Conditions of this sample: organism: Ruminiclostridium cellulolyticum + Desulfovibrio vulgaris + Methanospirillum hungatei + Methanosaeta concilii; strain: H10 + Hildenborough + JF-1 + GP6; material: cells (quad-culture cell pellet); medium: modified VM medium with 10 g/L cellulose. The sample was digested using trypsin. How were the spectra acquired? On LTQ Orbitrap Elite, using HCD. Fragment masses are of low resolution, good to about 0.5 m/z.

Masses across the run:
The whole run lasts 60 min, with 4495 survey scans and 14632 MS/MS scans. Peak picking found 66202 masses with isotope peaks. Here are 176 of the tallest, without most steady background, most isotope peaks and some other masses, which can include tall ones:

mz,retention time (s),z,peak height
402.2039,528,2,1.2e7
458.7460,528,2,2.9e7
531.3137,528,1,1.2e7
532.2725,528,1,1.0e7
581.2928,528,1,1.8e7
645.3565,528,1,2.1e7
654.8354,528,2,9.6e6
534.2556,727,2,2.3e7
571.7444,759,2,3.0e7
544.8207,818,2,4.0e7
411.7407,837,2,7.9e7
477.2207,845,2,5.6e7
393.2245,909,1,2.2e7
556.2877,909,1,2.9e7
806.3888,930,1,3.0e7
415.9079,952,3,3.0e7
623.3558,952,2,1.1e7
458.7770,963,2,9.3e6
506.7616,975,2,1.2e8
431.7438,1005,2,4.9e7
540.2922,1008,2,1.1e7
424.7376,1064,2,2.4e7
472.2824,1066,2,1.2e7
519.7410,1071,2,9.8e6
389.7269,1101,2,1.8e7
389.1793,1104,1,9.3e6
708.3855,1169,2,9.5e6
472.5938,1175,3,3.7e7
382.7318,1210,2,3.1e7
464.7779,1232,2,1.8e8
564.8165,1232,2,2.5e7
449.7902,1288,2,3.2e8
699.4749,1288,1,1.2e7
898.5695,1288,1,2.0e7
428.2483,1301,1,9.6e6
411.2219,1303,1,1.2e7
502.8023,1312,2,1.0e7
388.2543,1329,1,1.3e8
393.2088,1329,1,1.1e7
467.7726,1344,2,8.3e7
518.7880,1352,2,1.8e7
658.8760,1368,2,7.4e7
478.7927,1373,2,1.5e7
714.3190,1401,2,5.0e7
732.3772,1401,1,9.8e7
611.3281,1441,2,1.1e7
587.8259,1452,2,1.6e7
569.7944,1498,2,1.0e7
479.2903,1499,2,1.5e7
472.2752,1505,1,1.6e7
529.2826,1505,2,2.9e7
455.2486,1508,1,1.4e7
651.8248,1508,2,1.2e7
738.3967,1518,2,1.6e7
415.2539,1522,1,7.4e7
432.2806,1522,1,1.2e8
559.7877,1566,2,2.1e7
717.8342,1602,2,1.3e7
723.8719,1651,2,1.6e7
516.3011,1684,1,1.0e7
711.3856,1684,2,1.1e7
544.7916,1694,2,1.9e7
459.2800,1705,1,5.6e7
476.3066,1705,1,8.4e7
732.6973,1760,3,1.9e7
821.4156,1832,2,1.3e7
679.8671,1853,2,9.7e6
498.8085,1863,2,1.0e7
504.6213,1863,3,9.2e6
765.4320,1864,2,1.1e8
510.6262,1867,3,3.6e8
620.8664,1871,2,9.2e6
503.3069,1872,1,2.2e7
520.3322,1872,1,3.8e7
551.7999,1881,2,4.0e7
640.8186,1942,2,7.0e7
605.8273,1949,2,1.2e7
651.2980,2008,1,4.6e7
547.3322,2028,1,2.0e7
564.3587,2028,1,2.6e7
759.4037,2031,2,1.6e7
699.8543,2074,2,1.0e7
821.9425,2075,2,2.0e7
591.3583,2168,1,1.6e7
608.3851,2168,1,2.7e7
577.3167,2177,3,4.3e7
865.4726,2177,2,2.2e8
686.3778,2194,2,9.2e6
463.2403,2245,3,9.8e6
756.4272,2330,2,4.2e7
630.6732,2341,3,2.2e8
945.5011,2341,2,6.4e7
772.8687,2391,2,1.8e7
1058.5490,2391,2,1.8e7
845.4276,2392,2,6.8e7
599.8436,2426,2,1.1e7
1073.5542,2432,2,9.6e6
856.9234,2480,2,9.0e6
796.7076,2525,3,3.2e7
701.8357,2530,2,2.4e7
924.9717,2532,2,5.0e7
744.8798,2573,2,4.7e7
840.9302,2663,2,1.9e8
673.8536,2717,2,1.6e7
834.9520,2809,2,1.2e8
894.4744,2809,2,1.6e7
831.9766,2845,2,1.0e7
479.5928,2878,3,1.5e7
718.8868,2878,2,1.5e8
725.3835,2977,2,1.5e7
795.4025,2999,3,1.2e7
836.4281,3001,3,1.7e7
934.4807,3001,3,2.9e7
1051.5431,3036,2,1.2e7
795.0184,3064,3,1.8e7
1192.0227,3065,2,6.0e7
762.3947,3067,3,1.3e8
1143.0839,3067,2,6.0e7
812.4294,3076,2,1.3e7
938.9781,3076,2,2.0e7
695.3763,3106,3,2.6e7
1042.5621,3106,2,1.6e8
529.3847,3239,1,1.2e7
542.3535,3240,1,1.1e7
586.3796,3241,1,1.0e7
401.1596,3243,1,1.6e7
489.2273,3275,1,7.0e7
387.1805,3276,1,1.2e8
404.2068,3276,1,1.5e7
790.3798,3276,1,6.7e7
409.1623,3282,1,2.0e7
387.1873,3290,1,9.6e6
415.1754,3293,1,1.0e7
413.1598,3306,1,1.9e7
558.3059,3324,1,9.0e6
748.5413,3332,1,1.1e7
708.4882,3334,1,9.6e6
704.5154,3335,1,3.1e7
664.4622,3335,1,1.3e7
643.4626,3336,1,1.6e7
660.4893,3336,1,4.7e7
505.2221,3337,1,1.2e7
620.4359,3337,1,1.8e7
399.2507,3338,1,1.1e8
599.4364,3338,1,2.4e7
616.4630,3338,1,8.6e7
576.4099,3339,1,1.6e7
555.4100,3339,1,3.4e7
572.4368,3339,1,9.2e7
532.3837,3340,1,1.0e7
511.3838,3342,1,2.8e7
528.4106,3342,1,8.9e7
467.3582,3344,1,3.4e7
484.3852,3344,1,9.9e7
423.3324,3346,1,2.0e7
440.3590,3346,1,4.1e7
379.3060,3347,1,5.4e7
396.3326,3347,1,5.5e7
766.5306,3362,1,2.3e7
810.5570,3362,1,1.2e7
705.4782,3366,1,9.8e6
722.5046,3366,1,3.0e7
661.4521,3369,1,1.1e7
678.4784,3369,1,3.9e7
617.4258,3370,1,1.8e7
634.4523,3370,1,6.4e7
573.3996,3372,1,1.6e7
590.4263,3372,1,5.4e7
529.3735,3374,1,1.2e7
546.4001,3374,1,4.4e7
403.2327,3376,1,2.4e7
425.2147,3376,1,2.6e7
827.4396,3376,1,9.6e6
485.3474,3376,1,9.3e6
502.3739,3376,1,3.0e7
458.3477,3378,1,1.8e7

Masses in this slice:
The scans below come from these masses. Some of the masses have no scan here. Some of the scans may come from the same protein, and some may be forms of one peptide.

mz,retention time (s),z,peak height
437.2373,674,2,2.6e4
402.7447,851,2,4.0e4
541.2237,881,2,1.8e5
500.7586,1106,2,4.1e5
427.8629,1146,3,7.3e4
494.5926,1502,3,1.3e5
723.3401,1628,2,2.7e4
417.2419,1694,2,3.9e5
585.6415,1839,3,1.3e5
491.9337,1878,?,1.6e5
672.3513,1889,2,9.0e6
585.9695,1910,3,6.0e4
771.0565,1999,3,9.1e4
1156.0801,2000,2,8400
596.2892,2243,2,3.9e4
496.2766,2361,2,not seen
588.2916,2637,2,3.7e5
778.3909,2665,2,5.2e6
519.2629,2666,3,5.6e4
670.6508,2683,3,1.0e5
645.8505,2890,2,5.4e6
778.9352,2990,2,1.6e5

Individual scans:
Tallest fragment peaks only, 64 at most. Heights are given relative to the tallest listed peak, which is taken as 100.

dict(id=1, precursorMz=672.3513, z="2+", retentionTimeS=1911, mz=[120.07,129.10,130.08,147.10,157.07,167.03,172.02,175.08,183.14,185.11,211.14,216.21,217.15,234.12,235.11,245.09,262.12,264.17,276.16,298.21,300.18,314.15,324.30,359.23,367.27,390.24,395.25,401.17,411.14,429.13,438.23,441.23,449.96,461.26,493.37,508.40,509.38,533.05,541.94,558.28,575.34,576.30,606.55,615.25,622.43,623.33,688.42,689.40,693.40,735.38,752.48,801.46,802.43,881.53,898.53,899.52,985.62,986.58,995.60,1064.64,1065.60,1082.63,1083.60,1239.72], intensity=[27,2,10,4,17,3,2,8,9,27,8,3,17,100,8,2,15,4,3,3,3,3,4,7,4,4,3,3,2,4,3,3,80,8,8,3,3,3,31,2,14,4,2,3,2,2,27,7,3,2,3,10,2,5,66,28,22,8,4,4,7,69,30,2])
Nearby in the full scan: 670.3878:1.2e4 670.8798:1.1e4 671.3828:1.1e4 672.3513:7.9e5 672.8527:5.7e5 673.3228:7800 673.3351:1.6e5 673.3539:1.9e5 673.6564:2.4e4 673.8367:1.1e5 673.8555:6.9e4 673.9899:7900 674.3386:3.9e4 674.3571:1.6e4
Peak annotations: 147.10: y1 | 276.16: y2 | 390.24: y3 | 461.26: y4 | 575.34: y5 | 688.42: y6 | 801.46: y7 | 898.53: y8 | 449.96: y8++ | 985.62: y9 | 493.37: y9++ | 1082.63: y10 | 541.94: y10++ | 262.12: b2 | 359.23: b3 | 129.10: y1-H2O | 130.08: y1-NH3 | 558.28: y5-NH3 | 881.53: y8-NH3 | 1064.64: y10-H2O | 1065.60: y10-NH3 | 245.09: b2-NH3 | 429.13: b4-NH3 | 752.48: b7-NH3 | 234.12: a2 | 120.07: imm F | 576.30: y5 isotope | 689.40: y6 isotope | 802.43: y7 isotope | 899.52: y8 isotope | 986.58: y9 isotope | 1083.60: y10 isotope
Interpretation: NFPSPILNANEK
Posterior probability: 0.99
Protein: Aldose 1-epimerase (Ccel_1431, B8I1I7)

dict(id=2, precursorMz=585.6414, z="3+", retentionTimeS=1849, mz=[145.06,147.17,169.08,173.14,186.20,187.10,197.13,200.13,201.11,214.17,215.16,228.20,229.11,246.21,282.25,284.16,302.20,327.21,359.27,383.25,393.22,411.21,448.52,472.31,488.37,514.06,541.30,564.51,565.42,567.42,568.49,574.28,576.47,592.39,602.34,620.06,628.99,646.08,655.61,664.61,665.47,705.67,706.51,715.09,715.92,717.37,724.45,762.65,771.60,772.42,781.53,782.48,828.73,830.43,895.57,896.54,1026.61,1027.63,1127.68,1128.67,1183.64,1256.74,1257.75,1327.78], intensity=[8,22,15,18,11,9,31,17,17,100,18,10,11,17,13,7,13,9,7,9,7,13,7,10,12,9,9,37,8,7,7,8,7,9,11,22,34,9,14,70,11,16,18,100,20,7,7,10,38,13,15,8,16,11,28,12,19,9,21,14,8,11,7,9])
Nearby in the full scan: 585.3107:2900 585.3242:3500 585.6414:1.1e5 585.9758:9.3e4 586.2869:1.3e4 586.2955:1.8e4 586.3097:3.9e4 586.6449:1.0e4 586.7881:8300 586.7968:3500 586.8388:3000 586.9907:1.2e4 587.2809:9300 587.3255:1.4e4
Peak annotations: 147.17: y1 | 246.21: y2 | 359.27: y3 | 488.37: y4 | 724.45: y6 | 781.53: y7 | 895.57: y8 | 448.52: y8++ | 1026.61: y9 | 514.06: y9++ | 1127.68: y10 | 564.51: y10++ | 1256.74: y11 | 628.99: y11++ | 1327.78: y12 | 664.61: y12++ | 715.09: y13++ | 771.60: y14++ | 828.73: y15++ | 214.17: b2 | 327.21: b3 | 228.20: y2-H2O | 620.06: y11-H2O++ | 655.61: y12-H2O++ | 762.65: y14-H2O++ | 197.13: b2-NH3 | 411.21: b4-NH3 | 186.20: a2 | 782.48: y7 isotope | 896.54: y8 isotope | 1027.63: y9 isotope | 1128.67: y10 isotope | 1257.75: y11 isotope
Interpretation: VNITAETMNGHVEIVK
Posterior probability: 0.99
Protein: Uncharacterized protein (Ccel_0254, B8I561)

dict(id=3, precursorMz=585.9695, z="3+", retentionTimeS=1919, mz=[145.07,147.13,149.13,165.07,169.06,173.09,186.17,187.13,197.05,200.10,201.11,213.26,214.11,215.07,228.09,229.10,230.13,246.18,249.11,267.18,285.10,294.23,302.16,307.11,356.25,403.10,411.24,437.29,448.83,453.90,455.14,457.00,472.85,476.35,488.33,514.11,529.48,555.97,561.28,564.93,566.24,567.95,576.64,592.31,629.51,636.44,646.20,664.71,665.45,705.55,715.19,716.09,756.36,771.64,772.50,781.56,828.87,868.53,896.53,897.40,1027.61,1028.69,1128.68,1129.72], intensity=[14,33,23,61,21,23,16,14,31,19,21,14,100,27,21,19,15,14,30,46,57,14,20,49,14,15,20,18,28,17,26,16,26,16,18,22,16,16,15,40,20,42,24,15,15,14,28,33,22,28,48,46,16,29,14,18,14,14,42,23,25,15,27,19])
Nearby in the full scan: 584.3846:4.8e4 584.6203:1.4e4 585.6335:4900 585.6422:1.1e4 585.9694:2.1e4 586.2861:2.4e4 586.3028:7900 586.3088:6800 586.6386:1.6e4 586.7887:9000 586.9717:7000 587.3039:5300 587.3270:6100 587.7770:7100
Against scan 2, this peptide measures about 0.98 Da heavier. The peaks in common include that scan's y2, y4, y7, y8++, y10++, y12++, y13++ and y15++.
Peak annotations: 147.13: y1 | 246.18: y2 | 488.33: y4 | 781.56: y7 | 896.53: y8 | 448.83: y8++ | 1027.61: y9 | 1128.68: y10 | 564.93: y10++ | 629.51: y11++ | 664.71: y12++ | 715.19: y13++ | 828.87: y15++ | 214.11: b2 | 756.36: b14++ | 555.97: y10-H2O++ | 411.24: b4-NH3 | 186.17: a2 | 897.40: y8 isotope | 1028.69: y9 isotope | 1129.72: y10 isotope
Interpretation: VNITAETMN[+0.9840]GHVEIVK
Posterior probability: 0.98
Protein: Uncharacterized protein (Ccel_0254, B8I561)

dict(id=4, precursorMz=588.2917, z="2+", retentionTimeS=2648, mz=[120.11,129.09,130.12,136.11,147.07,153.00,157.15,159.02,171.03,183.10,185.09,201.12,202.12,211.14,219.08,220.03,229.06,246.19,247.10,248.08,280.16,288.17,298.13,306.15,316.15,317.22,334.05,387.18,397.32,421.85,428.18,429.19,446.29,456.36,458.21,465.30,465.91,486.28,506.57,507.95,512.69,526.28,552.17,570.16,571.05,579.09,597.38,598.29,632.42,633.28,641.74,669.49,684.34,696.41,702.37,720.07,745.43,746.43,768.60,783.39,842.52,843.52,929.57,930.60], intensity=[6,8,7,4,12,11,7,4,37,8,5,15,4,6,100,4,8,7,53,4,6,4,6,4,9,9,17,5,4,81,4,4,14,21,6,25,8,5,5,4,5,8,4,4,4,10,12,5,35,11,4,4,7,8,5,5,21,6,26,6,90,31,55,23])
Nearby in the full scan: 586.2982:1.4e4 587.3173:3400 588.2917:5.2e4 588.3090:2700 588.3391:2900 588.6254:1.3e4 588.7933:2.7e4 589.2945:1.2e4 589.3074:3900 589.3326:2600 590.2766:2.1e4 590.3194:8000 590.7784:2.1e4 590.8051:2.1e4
Peak annotations: 147.07: y1 | 246.19: y2 | 317.22: y3 | 446.29: y4 | 632.42: y5 | 745.43: y6 | 842.52: y7 | 421.85: y7++ | 929.57: y8 | 465.30: y8++ | 247.10: b2 | 334.05: b3 | 129.09: y1-H2O | 428.18: y4-H2O | 429.19: y4-NH3 | 456.36: y8-H2O++ | 229.06: b2-H2O | 316.15: b3-H2O | 526.28: b5-H2O | 219.08: a2 | 306.15: a3 | 702.37: a6 | 579.09: parent-H2O++ | 159.02: imm W | 633.28: y5 isotope | 746.43: y6 isotope | 843.52: y7 isotope | 930.60: y8 isotope
Interpretation: DMSPLWEAVK
Posterior probability: 0.99
Protein: Cysteine desulfurase IscS (iscS, B8I3D7)

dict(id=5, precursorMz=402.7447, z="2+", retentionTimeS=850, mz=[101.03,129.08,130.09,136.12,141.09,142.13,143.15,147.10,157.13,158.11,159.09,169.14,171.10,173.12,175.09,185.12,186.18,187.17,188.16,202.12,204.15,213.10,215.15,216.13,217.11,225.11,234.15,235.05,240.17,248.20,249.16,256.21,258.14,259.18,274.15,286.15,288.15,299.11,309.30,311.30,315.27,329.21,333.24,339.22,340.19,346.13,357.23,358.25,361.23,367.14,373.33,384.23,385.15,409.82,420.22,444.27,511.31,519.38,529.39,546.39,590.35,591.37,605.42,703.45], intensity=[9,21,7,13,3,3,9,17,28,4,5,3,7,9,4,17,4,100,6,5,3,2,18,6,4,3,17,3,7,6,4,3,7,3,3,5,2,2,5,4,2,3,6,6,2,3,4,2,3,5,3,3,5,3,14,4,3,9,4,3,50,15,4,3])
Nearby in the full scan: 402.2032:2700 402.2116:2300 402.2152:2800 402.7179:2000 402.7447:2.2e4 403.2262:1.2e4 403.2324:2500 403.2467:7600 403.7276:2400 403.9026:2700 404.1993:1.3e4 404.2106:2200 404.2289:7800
Peak annotations: 147.10: y1 | 234.15: y2 | 333.24: y3 | 420.22: y4 | 519.38: y5 | 590.35: y6 | 703.45: y7 | 215.15: b2 | 286.15: b3 | 385.15: b4 | 129.08: y1-H2O | 367.14: b4-H2O | 187.17: a2 | 258.14: a3 | 591.37: y6 isotope
Interpretation: TLAVSVSK
Posterior probability: 0.99
Protein: Uncharacterized protein (Ccel_3465, B8I290)

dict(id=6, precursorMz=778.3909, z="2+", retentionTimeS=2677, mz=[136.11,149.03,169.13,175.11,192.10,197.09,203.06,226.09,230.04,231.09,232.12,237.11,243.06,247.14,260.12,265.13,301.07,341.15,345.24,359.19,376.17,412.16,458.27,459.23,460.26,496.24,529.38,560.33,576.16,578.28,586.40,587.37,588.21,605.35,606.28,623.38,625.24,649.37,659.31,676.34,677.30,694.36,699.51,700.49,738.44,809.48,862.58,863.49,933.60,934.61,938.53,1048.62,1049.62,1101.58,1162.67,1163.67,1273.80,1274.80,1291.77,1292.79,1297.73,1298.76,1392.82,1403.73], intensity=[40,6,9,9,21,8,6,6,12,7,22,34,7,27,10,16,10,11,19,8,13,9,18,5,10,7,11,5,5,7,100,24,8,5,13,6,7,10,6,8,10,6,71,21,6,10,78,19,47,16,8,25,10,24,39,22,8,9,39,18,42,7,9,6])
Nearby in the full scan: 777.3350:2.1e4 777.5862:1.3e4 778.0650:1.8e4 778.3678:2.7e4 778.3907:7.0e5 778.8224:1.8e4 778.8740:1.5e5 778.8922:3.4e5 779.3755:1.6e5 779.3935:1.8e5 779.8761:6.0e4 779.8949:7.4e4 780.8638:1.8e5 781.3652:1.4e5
Peak annotations: 175.11: y1 | 232.12: y2 | 345.24: y3 | 458.27: y4 | 529.38: y5 | 586.40: y6 | 699.51: y7 | 862.58: y8 | 933.60: y9 | 1048.62: y10 | 1162.67: y11 | 1291.77: y12 | 1392.82: y13 | 265.13: b2 | 623.38: b5 | 694.36: b6 | 247.14: b2-H2O | 376.17: b3-H2O | 605.35: b5-H2O | 606.28: b5-NH3 | 676.34: b6-H2O | 677.30: b6-NH3 | 237.11: a2 | 459.23: y4 isotope | 587.37: y6 isotope | 700.49: y7 isotope | 863.49: y8 isotope | 934.61: y9 isotope | 1049.62: y10 isotope | 1163.67: y11 isotope | 1292.79: y12 isotope
Interpretation: YTENDAYIGALIGR
Posterior probability: 0.99
Protein: Aldose 1-epimerase (Ccel_1431, B8I1I7)

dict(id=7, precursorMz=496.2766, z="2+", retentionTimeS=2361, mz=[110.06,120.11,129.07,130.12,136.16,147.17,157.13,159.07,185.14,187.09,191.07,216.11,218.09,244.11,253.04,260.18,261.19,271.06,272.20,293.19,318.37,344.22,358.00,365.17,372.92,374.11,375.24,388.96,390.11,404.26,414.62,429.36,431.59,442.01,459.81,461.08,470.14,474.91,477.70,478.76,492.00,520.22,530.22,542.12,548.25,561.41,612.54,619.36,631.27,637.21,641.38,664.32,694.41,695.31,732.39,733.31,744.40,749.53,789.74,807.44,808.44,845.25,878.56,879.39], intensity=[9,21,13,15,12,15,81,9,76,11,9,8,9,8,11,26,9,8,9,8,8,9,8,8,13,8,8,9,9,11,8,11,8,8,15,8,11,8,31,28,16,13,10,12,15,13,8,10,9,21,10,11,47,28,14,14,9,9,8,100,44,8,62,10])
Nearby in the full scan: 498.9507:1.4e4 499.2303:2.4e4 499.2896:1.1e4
Peak annotations: 147.17: y1 | 260.18: y2 | 375.24: y3 | 637.21: y5 | 694.41: y6 | 807.44: y7 | 404.26: y7++ | 878.56: y8 | 185.14: b2 | 732.39: b7 | 130.12: y1-NH3 | 619.36: y5-H2O | 157.13: a2 | 120.11: imm F | 695.31: y6 isotope | 808.44: y7 isotope | 879.39: y8 isotope
Interpretation: IALGFDDLK
Posterior probability: 0.99
Protein: Aldose 1-epimerase (Ccel_1431, B8I1I7)

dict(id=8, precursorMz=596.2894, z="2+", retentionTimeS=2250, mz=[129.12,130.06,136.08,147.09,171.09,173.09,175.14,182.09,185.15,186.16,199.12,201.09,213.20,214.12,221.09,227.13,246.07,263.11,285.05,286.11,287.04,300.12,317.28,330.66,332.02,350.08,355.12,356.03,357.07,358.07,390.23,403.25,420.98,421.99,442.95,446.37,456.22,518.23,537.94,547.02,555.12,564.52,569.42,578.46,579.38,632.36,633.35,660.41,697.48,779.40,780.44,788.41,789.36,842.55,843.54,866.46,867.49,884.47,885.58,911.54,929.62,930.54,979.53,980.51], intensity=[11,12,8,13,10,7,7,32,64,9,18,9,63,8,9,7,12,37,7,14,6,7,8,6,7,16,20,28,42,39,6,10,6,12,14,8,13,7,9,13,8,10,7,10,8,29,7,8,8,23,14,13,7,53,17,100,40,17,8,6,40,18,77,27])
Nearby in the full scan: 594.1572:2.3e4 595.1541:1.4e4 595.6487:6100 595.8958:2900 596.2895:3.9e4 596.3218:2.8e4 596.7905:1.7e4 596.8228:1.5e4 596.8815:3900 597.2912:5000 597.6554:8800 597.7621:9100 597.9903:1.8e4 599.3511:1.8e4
Against scan 4, the neutral mass is about 16.00 Da heavier. Shared peaks include scan 4's y1, y3, y4, y5, y7, y7++ and y8. Moved by the same mass: that scan's b2 to 263.11, b3 to 350.08.
Peak annotations: 147.09: y1 | 317.28: y3 | 446.37: y4 | 632.36: y5 | 842.55: y7 | 421.99: y7++ | 929.62: y8 | 263.11: b2 | 350.08: b3 | 129.12: y1-H2O | 130.06: y1-NH3 | 911.54: y8-H2O | 332.02: b3-H2O | 246.07: y2 or b2-NH3 | 633.35: y5 isotope | 843.54: y7 isotope | 930.54: y8 isotope
Interpretation: DM[+15.9949]SPLWEAVK
Posterior probability: 0.99
Protein: Cysteine desulfurase IscS (iscS, B8I3D7)

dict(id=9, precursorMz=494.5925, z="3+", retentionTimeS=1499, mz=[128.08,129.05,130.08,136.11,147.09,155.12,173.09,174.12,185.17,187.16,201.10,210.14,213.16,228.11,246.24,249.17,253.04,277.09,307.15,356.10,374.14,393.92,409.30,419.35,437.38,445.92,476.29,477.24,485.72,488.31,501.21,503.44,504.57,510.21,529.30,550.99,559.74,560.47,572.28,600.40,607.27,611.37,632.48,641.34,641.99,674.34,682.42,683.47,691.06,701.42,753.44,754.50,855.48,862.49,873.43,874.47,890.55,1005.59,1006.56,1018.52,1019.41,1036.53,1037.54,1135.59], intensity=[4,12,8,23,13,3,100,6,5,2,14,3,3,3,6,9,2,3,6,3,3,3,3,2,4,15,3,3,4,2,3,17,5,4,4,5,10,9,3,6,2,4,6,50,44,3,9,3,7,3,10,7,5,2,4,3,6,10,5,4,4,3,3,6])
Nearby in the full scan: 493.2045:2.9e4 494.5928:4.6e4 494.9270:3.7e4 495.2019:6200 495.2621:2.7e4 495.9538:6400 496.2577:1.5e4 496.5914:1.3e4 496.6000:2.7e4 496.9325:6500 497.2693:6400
Peak annotations: 147.09: y1 | 246.24: y2 | 409.30: y3 | 611.37: y5 | 682.42: y6 | 753.44: y7 | 890.55: y8 | 445.92: y8++ | 1005.59: y9 | 503.44: y9++ | 559.74: y10++ | 641.34: y11++ | 691.06: y12++ | 201.10: b2 | 129.05: y1-H2O | 173.09: a2 | 136.11: imm Y | 683.47: y6 isotope | 1006.56: y9 isotope
Interpretation: TVYLDHAATTYVK
Posterior probability: 0.99
Protein: Cysteine desulfurase IscS (iscS, B8I3D7)

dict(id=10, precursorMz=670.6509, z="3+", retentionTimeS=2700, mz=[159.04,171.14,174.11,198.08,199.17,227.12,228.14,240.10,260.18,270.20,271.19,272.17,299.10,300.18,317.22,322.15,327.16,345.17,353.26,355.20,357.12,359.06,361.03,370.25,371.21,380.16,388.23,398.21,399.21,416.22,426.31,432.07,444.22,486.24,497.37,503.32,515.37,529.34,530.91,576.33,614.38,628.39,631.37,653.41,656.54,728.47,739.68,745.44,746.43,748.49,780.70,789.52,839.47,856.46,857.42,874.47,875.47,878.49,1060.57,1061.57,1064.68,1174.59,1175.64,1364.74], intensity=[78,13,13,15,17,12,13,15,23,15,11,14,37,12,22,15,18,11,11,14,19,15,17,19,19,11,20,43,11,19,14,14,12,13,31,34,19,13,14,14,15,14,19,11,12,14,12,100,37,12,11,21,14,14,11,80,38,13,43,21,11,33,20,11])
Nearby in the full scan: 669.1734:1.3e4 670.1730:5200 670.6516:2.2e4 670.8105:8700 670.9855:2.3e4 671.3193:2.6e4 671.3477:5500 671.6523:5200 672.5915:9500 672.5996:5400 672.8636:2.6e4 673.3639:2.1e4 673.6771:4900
Peak annotations: -
Interpretation: unidentified

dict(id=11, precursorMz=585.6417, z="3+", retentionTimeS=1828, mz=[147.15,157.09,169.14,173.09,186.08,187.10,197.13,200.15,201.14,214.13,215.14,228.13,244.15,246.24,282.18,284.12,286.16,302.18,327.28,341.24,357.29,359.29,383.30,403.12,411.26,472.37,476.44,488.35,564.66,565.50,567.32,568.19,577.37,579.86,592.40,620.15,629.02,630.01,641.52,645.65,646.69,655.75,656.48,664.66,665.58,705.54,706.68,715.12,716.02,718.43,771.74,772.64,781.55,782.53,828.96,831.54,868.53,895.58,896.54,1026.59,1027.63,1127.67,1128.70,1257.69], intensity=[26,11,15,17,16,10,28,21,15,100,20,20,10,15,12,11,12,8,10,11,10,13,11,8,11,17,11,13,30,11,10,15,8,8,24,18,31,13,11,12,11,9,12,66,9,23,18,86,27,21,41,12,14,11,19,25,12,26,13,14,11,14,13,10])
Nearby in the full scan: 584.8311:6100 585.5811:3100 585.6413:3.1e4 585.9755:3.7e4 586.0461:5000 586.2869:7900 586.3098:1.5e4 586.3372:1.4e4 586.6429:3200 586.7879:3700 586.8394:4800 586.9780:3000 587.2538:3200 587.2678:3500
The same precursor as scan 2 and at about the same time. Shared peaks include that scan's y8, y9, y10, y10++, y11++, y12++, y13++ and y14++.
Peak annotations: 147.15: y1 | 246.24: y2 | 359.29: y3 | 488.35: y4 | 781.55: y7 | 895.58: y8 | 1026.59: y9 | 1127.67: y10 | 564.66: y10++ | 629.02: y11++ | 664.66: y12++ | 715.12: y13++ | 771.74: y14++ | 214.13: b2 | 327.28: b3 | 228.13: y2-H2O | 341.24: y3-H2O | 197.13: b2-NH3 | 411.26: b4-NH3 | 186.08: a2 | 579.86: parent-H2O+++ | 896.54: y8 isotope | 1027.63: y9 isotope
Interpretation: VNITAETMNGHVEIVK
Posterior probability: 0.99
Protein: Uncharacterized protein (Ccel_0254, B8I561)

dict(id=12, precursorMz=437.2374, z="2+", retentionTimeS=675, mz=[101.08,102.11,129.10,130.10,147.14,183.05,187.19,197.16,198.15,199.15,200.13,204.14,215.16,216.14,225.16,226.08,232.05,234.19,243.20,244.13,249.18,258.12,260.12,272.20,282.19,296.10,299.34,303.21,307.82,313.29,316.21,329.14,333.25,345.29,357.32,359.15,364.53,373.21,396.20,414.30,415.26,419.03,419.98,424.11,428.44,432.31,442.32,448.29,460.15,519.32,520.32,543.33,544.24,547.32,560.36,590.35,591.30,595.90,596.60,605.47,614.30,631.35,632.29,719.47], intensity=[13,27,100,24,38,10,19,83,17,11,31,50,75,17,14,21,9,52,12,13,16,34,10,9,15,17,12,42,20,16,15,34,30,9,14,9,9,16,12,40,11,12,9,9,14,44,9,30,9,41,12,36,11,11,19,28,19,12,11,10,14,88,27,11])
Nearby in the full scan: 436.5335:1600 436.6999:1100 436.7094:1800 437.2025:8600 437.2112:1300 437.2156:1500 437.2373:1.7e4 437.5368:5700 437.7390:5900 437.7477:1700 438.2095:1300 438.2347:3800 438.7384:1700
Peak annotations: 147.14: y1 | 204.14: y2 | 303.21: y3 | 432.31: y4 | 560.36: y5 | 631.35: y6 | 316.21: y6++ | 243.20: b2 | 442.32: b4 | 129.10: y1-H2O | 614.30: y6-NH3 | 225.16: b2-H2O | 296.10: b3-H2O | 102.11: a1 | 215.16: a2 | 428.44: parent-H2O++ | 632.29: y6 isotope
Interpretation: EIAQEVGK
Posterior probability: 0.99
Protein: DNA alkylation repair enzyme (Ccel_3386, B8I1N9)

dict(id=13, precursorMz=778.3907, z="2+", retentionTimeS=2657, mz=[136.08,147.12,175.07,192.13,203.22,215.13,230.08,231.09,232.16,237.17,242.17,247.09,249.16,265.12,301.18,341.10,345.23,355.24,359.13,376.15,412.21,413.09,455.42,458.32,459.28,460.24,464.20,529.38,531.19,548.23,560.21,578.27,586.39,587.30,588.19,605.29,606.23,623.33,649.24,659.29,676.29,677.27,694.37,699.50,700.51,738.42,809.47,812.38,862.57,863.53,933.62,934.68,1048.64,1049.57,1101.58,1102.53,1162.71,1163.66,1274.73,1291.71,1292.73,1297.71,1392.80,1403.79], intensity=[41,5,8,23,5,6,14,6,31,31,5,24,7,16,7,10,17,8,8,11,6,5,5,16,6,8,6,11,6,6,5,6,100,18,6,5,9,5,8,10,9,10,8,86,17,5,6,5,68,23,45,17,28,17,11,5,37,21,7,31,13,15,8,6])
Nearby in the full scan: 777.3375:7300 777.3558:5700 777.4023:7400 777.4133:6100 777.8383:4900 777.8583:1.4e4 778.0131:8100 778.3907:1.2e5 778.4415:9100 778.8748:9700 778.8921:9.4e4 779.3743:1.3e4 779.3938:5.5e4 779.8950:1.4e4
Same precursor as scan 6 and at about the same time. Recurring here: that scan's y6, y7, y8, y9, y10, y11, y12 and y13.
Peak annotations: 175.07: y1 | 232.16: y2 | 345.23: y3 | 458.32: y4 | 529.38: y5 | 586.39: y6 | 699.50: y7 | 862.57: y8 | 933.62: y9 | 1048.64: y10 | 1162.71: y11 | 1291.71: y12 | 1392.80: y13 | 265.12: b2 | 623.33: b5 | 694.37: b6 | 215.13: y2-NH3 | 1274.73: y12-NH3 | 247.09: b2-H2O | 376.15: b3-H2O | 605.29: b5-H2O | 606.23: b5-NH3 | 676.29: b6-H2O | 677.27: b6-NH3 | 237.17: a2 | 459.28: y4 isotope | 587.30: y6 isotope | 700.51: y7 isotope | 863.53: y8 isotope | 934.68: y9 isotope | 1049.57: y10 isotope | 1163.66: y11 isotope | 1292.73: y12 isotope
Interpretation: YTENDAYIGALIGR
Posterior probability: 0.99
Protein: Aldose 1-epimerase (Ccel_1431, B8I1I7)

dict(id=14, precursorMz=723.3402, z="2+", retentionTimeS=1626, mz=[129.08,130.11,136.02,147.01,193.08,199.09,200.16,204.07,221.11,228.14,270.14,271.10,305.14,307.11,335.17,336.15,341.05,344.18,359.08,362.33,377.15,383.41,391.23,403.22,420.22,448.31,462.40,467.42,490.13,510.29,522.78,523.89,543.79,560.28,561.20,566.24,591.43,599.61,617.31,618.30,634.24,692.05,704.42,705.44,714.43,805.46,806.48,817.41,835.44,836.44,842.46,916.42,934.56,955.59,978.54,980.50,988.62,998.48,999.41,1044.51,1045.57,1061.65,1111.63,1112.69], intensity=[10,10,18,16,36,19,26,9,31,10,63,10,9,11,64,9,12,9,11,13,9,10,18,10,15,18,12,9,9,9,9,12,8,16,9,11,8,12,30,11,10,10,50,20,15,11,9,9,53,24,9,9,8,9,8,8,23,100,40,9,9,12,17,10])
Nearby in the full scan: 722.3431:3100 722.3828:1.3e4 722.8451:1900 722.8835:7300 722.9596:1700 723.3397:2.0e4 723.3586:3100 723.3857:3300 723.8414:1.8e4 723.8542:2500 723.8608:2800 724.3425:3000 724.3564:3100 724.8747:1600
Peak annotations: 147.01: y1 | 204.07: y2 | 305.14: y3 | 362.33: y4 | 560.28: y6 | 617.31: y7 | 704.42: y8 | 835.44: y9 | 998.48: y10 | 1111.63: y11 | 221.11: b2 | 335.17: b3 | 448.31: b4 | 129.08: y1-H2O | 817.41: y9-H2O | 980.50: y10-H2O | 193.08: a2 | 307.11: a3 | 420.22: a4 | 136.02: imm Y | 618.30: y7 isotope | 705.44: y8 isotope | 836.44: y9 isotope | 999.41: y10 isotope | 1112.69: y11 isotope
Interpretation: GYNIYMSGPTGTGK
Posterior probability: 0.99
Protein: endopeptidase La (Ccel_0802, B8I823)

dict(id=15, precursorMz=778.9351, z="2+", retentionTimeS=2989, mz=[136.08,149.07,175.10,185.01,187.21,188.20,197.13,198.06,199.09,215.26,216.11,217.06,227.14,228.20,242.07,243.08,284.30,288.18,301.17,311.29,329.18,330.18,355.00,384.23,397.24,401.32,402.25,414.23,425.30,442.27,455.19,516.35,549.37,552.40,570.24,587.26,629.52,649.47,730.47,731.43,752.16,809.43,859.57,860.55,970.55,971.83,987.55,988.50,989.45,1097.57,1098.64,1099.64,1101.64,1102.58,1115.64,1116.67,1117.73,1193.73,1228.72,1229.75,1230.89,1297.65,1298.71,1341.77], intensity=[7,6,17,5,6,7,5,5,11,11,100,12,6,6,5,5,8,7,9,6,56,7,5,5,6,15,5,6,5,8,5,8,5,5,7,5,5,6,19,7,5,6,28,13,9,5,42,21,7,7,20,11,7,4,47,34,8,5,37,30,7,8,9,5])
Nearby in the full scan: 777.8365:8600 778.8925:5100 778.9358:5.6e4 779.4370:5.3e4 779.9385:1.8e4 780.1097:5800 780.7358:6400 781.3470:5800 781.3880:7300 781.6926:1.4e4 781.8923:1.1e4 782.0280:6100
Peak annotations: 175.10: y1 | 288.18: y2 | 401.32: y3 | 516.35: y4 | 629.52: y5 | 730.47: y6 | 859.57: y7 | 987.55: y8 | 1115.64: y9 | 1228.72: y10 | 1341.77: y11 | 216.11: b2 | 329.18: b3 | 442.27: b4 | 570.24: b5 | 384.23: y3-NH3 | 970.55: y8-NH3 | 1097.57: y9-H2O | 1098.64: y9-NH3 | 199.09: b2-NH3 | 311.29: b3-H2O | 425.30: b4-NH3 | 552.40: b5-H2O | 809.43: b7-H2O | 188.20: a2 | 301.17: a3 | 414.23: a4 | 402.25: y3 isotope | 731.43: y6 isotope | 860.55: y7 isotope | 988.50: y8 isotope | 1099.64: y9-NH3 isotope | 1116.67: y9 isotope | 1229.75: y10 isotope
Interpretation: TNILQQETLDIIR
Posterior probability: 0.99
Protein: endopeptidase La (Ccel_0802, B8I823)

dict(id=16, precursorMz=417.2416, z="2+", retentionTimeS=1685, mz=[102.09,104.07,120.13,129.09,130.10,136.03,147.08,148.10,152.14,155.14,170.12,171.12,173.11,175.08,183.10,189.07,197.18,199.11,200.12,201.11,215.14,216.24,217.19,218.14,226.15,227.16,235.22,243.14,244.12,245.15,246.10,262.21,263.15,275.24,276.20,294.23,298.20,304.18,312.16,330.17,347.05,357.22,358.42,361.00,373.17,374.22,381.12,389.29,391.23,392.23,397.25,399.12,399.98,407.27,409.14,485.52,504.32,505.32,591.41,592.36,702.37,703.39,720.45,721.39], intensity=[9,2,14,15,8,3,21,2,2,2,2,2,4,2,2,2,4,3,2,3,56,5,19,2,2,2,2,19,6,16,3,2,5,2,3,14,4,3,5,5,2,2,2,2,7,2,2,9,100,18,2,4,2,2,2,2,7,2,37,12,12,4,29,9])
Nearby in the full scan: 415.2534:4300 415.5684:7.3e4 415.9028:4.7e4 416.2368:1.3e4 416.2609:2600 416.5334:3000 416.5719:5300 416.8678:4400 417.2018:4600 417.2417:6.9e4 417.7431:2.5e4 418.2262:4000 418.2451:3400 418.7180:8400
Peak annotations: 147.08: y1 | 294.23: y2 | 391.23: y3 | 504.32: y4 | 591.41: y5 | 720.45: y6 | 243.14: b2 | 330.17: b3 | 129.09: y1-H2O | 276.20: y2-H2O | 373.17: y3-H2O | 702.37: y6-H2O | 312.16: b3-H2O | 215.14: a2 | 120.13: imm F | 392.23: y3 isotope | 505.32: y4 isotope | 592.36: y5 isotope | 721.39: y6 isotope
Interpretation: LESLPFK
Posterior probability: 0.95
Protein: endopeptidase La (Ccel_0802, B8I823)

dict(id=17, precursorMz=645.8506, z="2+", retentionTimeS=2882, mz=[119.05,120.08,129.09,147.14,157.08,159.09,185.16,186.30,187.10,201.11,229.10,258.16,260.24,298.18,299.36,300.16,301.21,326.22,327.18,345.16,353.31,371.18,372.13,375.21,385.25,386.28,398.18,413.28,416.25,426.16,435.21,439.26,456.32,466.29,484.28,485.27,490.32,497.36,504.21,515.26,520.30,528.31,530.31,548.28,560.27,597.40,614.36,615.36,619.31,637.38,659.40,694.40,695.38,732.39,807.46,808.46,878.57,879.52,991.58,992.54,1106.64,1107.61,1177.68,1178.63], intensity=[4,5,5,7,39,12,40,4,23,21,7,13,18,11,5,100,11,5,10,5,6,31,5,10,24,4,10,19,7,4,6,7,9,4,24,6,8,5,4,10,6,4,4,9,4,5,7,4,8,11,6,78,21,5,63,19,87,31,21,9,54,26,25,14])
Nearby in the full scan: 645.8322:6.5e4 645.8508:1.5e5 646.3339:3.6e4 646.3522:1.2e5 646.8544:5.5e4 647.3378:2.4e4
Against scan 7, the neutral mass is about 299.15 Da heavier. The peaks in common include scan 7's b2, y1, y2, y3, y5, y6, y7 and y8.
Peak annotations: 147.14: y1 | 260.24: y2 | 375.21: y3 | 490.32: y4 | 637.38: y5 | 694.40: y6 | 807.46: y7 | 878.57: y8 | 991.58: y9 | 1106.64: y10 | 1177.68: y11 | 185.16: b2 | 300.16: b3 | 413.28: b4 | 484.28: b5 | 597.40: b6 | 129.09: y1-H2O | 619.31: y5-H2O | 466.29: b5-H2O | 157.08: a2 | 385.25: a4 | 456.32: a5 | 120.08: imm F | 485.27: b5 isotope | 695.38: y6 isotope | 808.46: y7 isotope | 879.52: y8 isotope | 992.54: y9 isotope | 1107.61: y10 isotope | 1178.63: y11 isotope
Interpretation: IADIALGFDDLK
Posterior probability: 0.99
Protein: Aldose 1-epimerase (Ccel_1431, B8I1I7)

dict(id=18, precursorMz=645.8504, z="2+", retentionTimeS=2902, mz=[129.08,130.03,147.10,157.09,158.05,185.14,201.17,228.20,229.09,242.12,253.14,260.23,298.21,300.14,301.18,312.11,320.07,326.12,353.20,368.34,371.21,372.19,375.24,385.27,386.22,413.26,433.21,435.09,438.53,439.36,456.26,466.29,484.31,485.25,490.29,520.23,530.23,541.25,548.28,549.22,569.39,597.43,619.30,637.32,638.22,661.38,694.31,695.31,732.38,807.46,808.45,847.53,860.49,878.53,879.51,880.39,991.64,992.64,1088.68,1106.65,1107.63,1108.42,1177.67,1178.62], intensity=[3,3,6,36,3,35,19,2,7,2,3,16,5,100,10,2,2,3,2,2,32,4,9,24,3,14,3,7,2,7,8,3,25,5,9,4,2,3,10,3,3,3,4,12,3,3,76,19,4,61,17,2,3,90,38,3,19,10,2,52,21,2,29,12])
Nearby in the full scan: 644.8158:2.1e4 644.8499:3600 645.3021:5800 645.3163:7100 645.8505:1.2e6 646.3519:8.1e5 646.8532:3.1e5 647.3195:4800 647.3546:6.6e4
The same precursor as scan 17 and at about the same time. Recurring here: scan 17's y4, y5, y6, y7, y8, y9, y10 and y11.
Peak annotations: 147.10: y1 | 260.23: y2 | 375.24: y3 | 490.29: y4 | 637.32: y5 | 694.31: y6 | 807.46: y7 | 878.53: y8 | 991.64: y9 | 1106.65: y10 | 1177.67: y11 | 185.14: b2 | 300.14: b3 | 413.26: b4 | 484.31: b5 | 597.43: b6 | 129.08: y1-H2O | 242.12: y2-H2O | 619.30: y5-H2O | 860.49: y8-H2O | 1088.68: y10-H2O | 466.29: b5-H2O | 157.09: a2 | 385.27: a4 | 456.26: a5 | 569.39: a6 | 485.25: b5 isotope | 638.22: y5 isotope | 695.31: y6 isotope | 808.45: y7 isotope | 879.51: y8 isotope | 992.64: y9 isotope | 1107.63: y10 isotope | 1178.62: y11 isotope
Interpretation: IADIALGFDDLK
Posterior probability: 0.99
Protein: Aldose 1-epimerase (Ccel_1431, B8I1I7)

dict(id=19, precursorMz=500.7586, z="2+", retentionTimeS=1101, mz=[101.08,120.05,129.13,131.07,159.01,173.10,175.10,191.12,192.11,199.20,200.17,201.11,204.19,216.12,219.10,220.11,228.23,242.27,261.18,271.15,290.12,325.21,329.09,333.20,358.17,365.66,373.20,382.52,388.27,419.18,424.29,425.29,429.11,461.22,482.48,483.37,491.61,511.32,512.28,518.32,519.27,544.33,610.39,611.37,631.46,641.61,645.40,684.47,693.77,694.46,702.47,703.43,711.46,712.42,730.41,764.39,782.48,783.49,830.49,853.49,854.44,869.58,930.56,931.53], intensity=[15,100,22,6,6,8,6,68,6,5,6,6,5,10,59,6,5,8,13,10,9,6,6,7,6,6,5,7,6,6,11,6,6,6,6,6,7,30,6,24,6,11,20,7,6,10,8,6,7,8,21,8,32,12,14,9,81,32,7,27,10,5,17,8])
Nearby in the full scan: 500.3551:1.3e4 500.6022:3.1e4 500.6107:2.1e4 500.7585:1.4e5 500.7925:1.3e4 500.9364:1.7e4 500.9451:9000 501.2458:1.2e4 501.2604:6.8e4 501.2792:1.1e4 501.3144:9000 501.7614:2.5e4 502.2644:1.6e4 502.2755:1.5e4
Peak annotations: 204.19: y2 | 261.18: y3 | 424.29: y4 | 511.32: y5 | 610.39: y6 | 711.46: y7 | 782.48: y8 | 853.49: y9 | 219.10: b2 | 290.12: b3 | 129.13: y1-H2O | 694.46: y7-NH3 | 764.39: y8-H2O | 201.11: b2-H2O | 373.20: b4-H2O | 191.12: a2 | 512.28: y5 isotope | 611.37: y6 isotope | 712.42: y7 isotope | 783.49: y8 isotope
Interpretation: FAATVSYGGK
Posterior probability: 0.99
Protein: endopeptidase La (Ccel_0802, B8I823)

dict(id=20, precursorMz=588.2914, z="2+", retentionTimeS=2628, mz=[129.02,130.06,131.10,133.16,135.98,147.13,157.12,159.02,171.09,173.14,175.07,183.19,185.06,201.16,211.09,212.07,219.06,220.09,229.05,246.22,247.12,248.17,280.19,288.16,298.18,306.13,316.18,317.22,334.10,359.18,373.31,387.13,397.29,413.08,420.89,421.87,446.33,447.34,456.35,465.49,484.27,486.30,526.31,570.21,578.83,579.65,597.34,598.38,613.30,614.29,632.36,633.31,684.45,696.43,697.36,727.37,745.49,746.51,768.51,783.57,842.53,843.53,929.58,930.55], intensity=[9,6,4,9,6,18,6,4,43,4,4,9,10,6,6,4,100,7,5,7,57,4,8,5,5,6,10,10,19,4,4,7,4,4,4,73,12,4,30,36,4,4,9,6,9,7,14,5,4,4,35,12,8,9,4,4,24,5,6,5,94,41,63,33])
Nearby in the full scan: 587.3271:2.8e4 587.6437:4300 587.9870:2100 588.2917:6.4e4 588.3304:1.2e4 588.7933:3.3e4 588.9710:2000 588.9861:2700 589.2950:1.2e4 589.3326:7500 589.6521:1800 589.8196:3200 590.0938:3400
Same precursor as scan 4 and at about the same time. Shared peaks include that scan's y3, y4, y5, y6, y7, y7++, y8 and y8++.
Peak annotations: 147.13: y1 | 246.22: y2 | 317.22: y3 | 446.33: y4 | 632.36: y5 | 745.49: y6 | 373.31: y6++ | 842.53: y7 | 421.87: y7++ | 929.58: y8 | 465.49: y8++ | 247.12: b2 | 334.10: b3 | 727.37: y6-H2O | 456.35: y8-H2O++ | 316.18: b3-H2O | 526.31: b5-H2O | 219.06: a2 | 306.13: a3 | 447.34: y4 isotope | 633.31: y5 isotope | 746.51: y6 isotope | 843.53: y7 isotope | 930.55: y8 isotope
Interpretation: DMSPLWEAVK
Posterior probability: 0.99
Protein: Cysteine desulfurase IscS (iscS, B8I3D7)

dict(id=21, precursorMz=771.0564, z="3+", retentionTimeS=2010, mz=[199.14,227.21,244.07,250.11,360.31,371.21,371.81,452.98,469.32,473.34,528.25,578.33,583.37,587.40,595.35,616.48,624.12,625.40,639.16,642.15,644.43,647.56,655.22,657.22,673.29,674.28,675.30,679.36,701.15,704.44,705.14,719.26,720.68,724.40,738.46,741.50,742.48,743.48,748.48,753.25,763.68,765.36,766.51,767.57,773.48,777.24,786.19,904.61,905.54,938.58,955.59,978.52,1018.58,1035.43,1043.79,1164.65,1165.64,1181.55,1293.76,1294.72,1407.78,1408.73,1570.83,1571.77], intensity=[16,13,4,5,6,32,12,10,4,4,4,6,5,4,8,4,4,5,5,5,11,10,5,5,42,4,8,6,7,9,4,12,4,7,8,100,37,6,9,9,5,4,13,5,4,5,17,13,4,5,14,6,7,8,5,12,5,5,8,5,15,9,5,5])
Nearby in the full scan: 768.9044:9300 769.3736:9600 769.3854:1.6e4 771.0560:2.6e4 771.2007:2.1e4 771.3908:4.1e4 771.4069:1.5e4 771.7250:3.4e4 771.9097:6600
Peak annotations: 360.31: y3 | 473.34: y4 | 587.40: y5 | 644.43: y6 | 741.50: y7 | 371.21: y7++ | 904.61: y8 | 452.98: y8++ | 1018.58: y9 | 773.48: y14++ | 227.21: b2 | 578.33: b5 | 679.36: b6 | 766.51: b7 | 978.52: b9 | 1164.65: b11 | 1293.76: b12 | 647.56: b12++ | 1407.78: b13 | 704.44: b13++ | 1570.83: b14 | 786.19: b14++ | 748.48: b7-H2O | 199.14: a2 | 738.46: a7 | 742.48: y7 isotope | 767.57: b7 isotope | 905.54: y8 isotope | 1165.64: b11 isotope | 1294.72: b12 isotope | 1408.73: b13 isotope | 1571.77: b14 isotope
Interpretation: LILTHTSPDGEENYPGNLNVK
Posterior probability: 0.99
Protein: Aldose 1-epimerase (Ccel_1431, B8I1I7)

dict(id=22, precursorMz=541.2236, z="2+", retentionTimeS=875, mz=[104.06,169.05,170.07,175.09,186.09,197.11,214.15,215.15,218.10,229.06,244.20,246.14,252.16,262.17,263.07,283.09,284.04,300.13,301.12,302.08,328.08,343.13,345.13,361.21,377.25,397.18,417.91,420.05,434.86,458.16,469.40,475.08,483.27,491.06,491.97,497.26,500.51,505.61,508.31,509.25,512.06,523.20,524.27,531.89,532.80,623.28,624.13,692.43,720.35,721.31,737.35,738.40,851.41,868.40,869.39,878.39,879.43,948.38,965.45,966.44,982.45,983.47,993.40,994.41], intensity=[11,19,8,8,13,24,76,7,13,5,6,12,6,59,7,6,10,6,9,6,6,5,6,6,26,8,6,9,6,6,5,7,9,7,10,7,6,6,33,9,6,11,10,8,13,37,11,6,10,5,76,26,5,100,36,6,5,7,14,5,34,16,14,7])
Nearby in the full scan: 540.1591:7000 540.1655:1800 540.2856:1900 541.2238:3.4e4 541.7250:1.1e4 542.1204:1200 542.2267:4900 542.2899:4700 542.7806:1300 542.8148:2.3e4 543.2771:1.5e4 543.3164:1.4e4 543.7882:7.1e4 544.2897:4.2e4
Peak annotations: 175.09: y1 | 262.17: y2 | 377.25: y3 | 508.31: y4 | 623.28: y5 | 737.35: y6 | 868.40: y7 | 434.86: y7++ | 982.45: y8 | 491.97: y8++ | 214.15: b2 | 345.13: b3 | 244.20: y2-H2O | 720.35: y6-NH3 | 851.41: y7-NH3 | 965.45: y8-NH3 | 197.11: b2-NH3 | 328.08: b3-NH3 | 186.09: a2 | 104.06: imm M | 509.25: y4 isotope | 624.13: y5 isotope | 721.31: y6-NH3 isotope | 738.40: y6 isotope | 869.39: y7 isotope | 966.44: y8-NH3 isotope | 983.47: y8 isotope
Interpretation: VNMNDMDSR
Posterior probability: 0.99
Protein: Uncharacterized protein (Ccel_0254, B8I561)

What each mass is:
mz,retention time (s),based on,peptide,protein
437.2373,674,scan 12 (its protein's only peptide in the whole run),EIAQEVGK,DNA alkylation repair enzyme (B8I1N9) (rests on one peptide)
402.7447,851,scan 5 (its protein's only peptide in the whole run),TLAVSVSK,Uncharacterized protein (B8I290) (rests on one peptide)
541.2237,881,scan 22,VNMNDMDSR,Uncharacterized protein (B8I561)
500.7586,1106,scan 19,FAATVSYGGK,endopeptidase La (B8I823)
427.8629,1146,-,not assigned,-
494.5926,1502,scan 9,TVYLDHAATTYVK,iscS
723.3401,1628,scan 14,GYNIYMSGPTGTGK,endopeptidase La (B8I823)
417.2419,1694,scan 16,LESLPFK,endopeptidase La (B8I823)
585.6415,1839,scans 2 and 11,VNITAETMNGHVEIVK,Uncharacterized protein (B8I561)
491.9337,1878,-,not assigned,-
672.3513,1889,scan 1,NFPSPILNANEK,Aldose 1-epimerase (B8I1I7)
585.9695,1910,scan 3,VNITAETMN[+0.9840]GHVEIVK,Uncharacterized protein (B8I561)
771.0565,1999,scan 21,LILTHTSPDGEENYPGNLNVK,Aldose 1-epimerase (B8I1I7)
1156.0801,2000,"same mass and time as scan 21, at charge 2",LILTHTSPDGEENYPGNLNVK,Aldose 1-epimerase (B8I1I7)
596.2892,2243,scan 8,DM[+15.9949]SPLWEAVK,iscS
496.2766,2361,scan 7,IALGFDDLK,Aldose 1-epimerase (B8I1I7)
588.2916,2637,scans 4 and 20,DMSPLWEAVK,iscS
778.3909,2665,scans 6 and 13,YTENDAYIGALIGR,Aldose 1-epimerase (B8I1I7)
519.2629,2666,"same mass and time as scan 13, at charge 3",YTENDAYIGALIGR,Aldose 1-epimerase (B8I1I7)
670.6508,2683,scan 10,not assigned,-
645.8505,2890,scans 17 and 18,IADIALGFDDLK,Aldose 1-epimerase (B8I1I7)
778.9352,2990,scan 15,TNILQQETLDIIR,endopeptidase La (B8I823)

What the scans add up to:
- Scans 1, 6, 7, 13, 17, 18 and 21: 5 peptides of Aldose 1-epimerase (Ccel_1431, B8I1I7). These scans cover residues 51-62, 64-77, 130-150 and 331-342 of its 354 residues.
- Scans 2, 3, 11 and 22: 2 peptides of Uncharacterized protein (Ccel_0254, B8I561). These scans cover residues 328-336 and 385-400 of its 400 residues.
- Scans 4, 8, 9 and 20: 2 peptides of Cysteine desulfurase IscS (iscS, B8I3D7). These scans cover residues 5-17 and 381-390 of its 393 residues.
- Scans 14, 15, 16 and 19: 4 peptides of endopeptidase La (Ccel_0802, B8I823). These scans cover residues 18-24, 55-68, 209-221 and 789-798 of its 801 residues.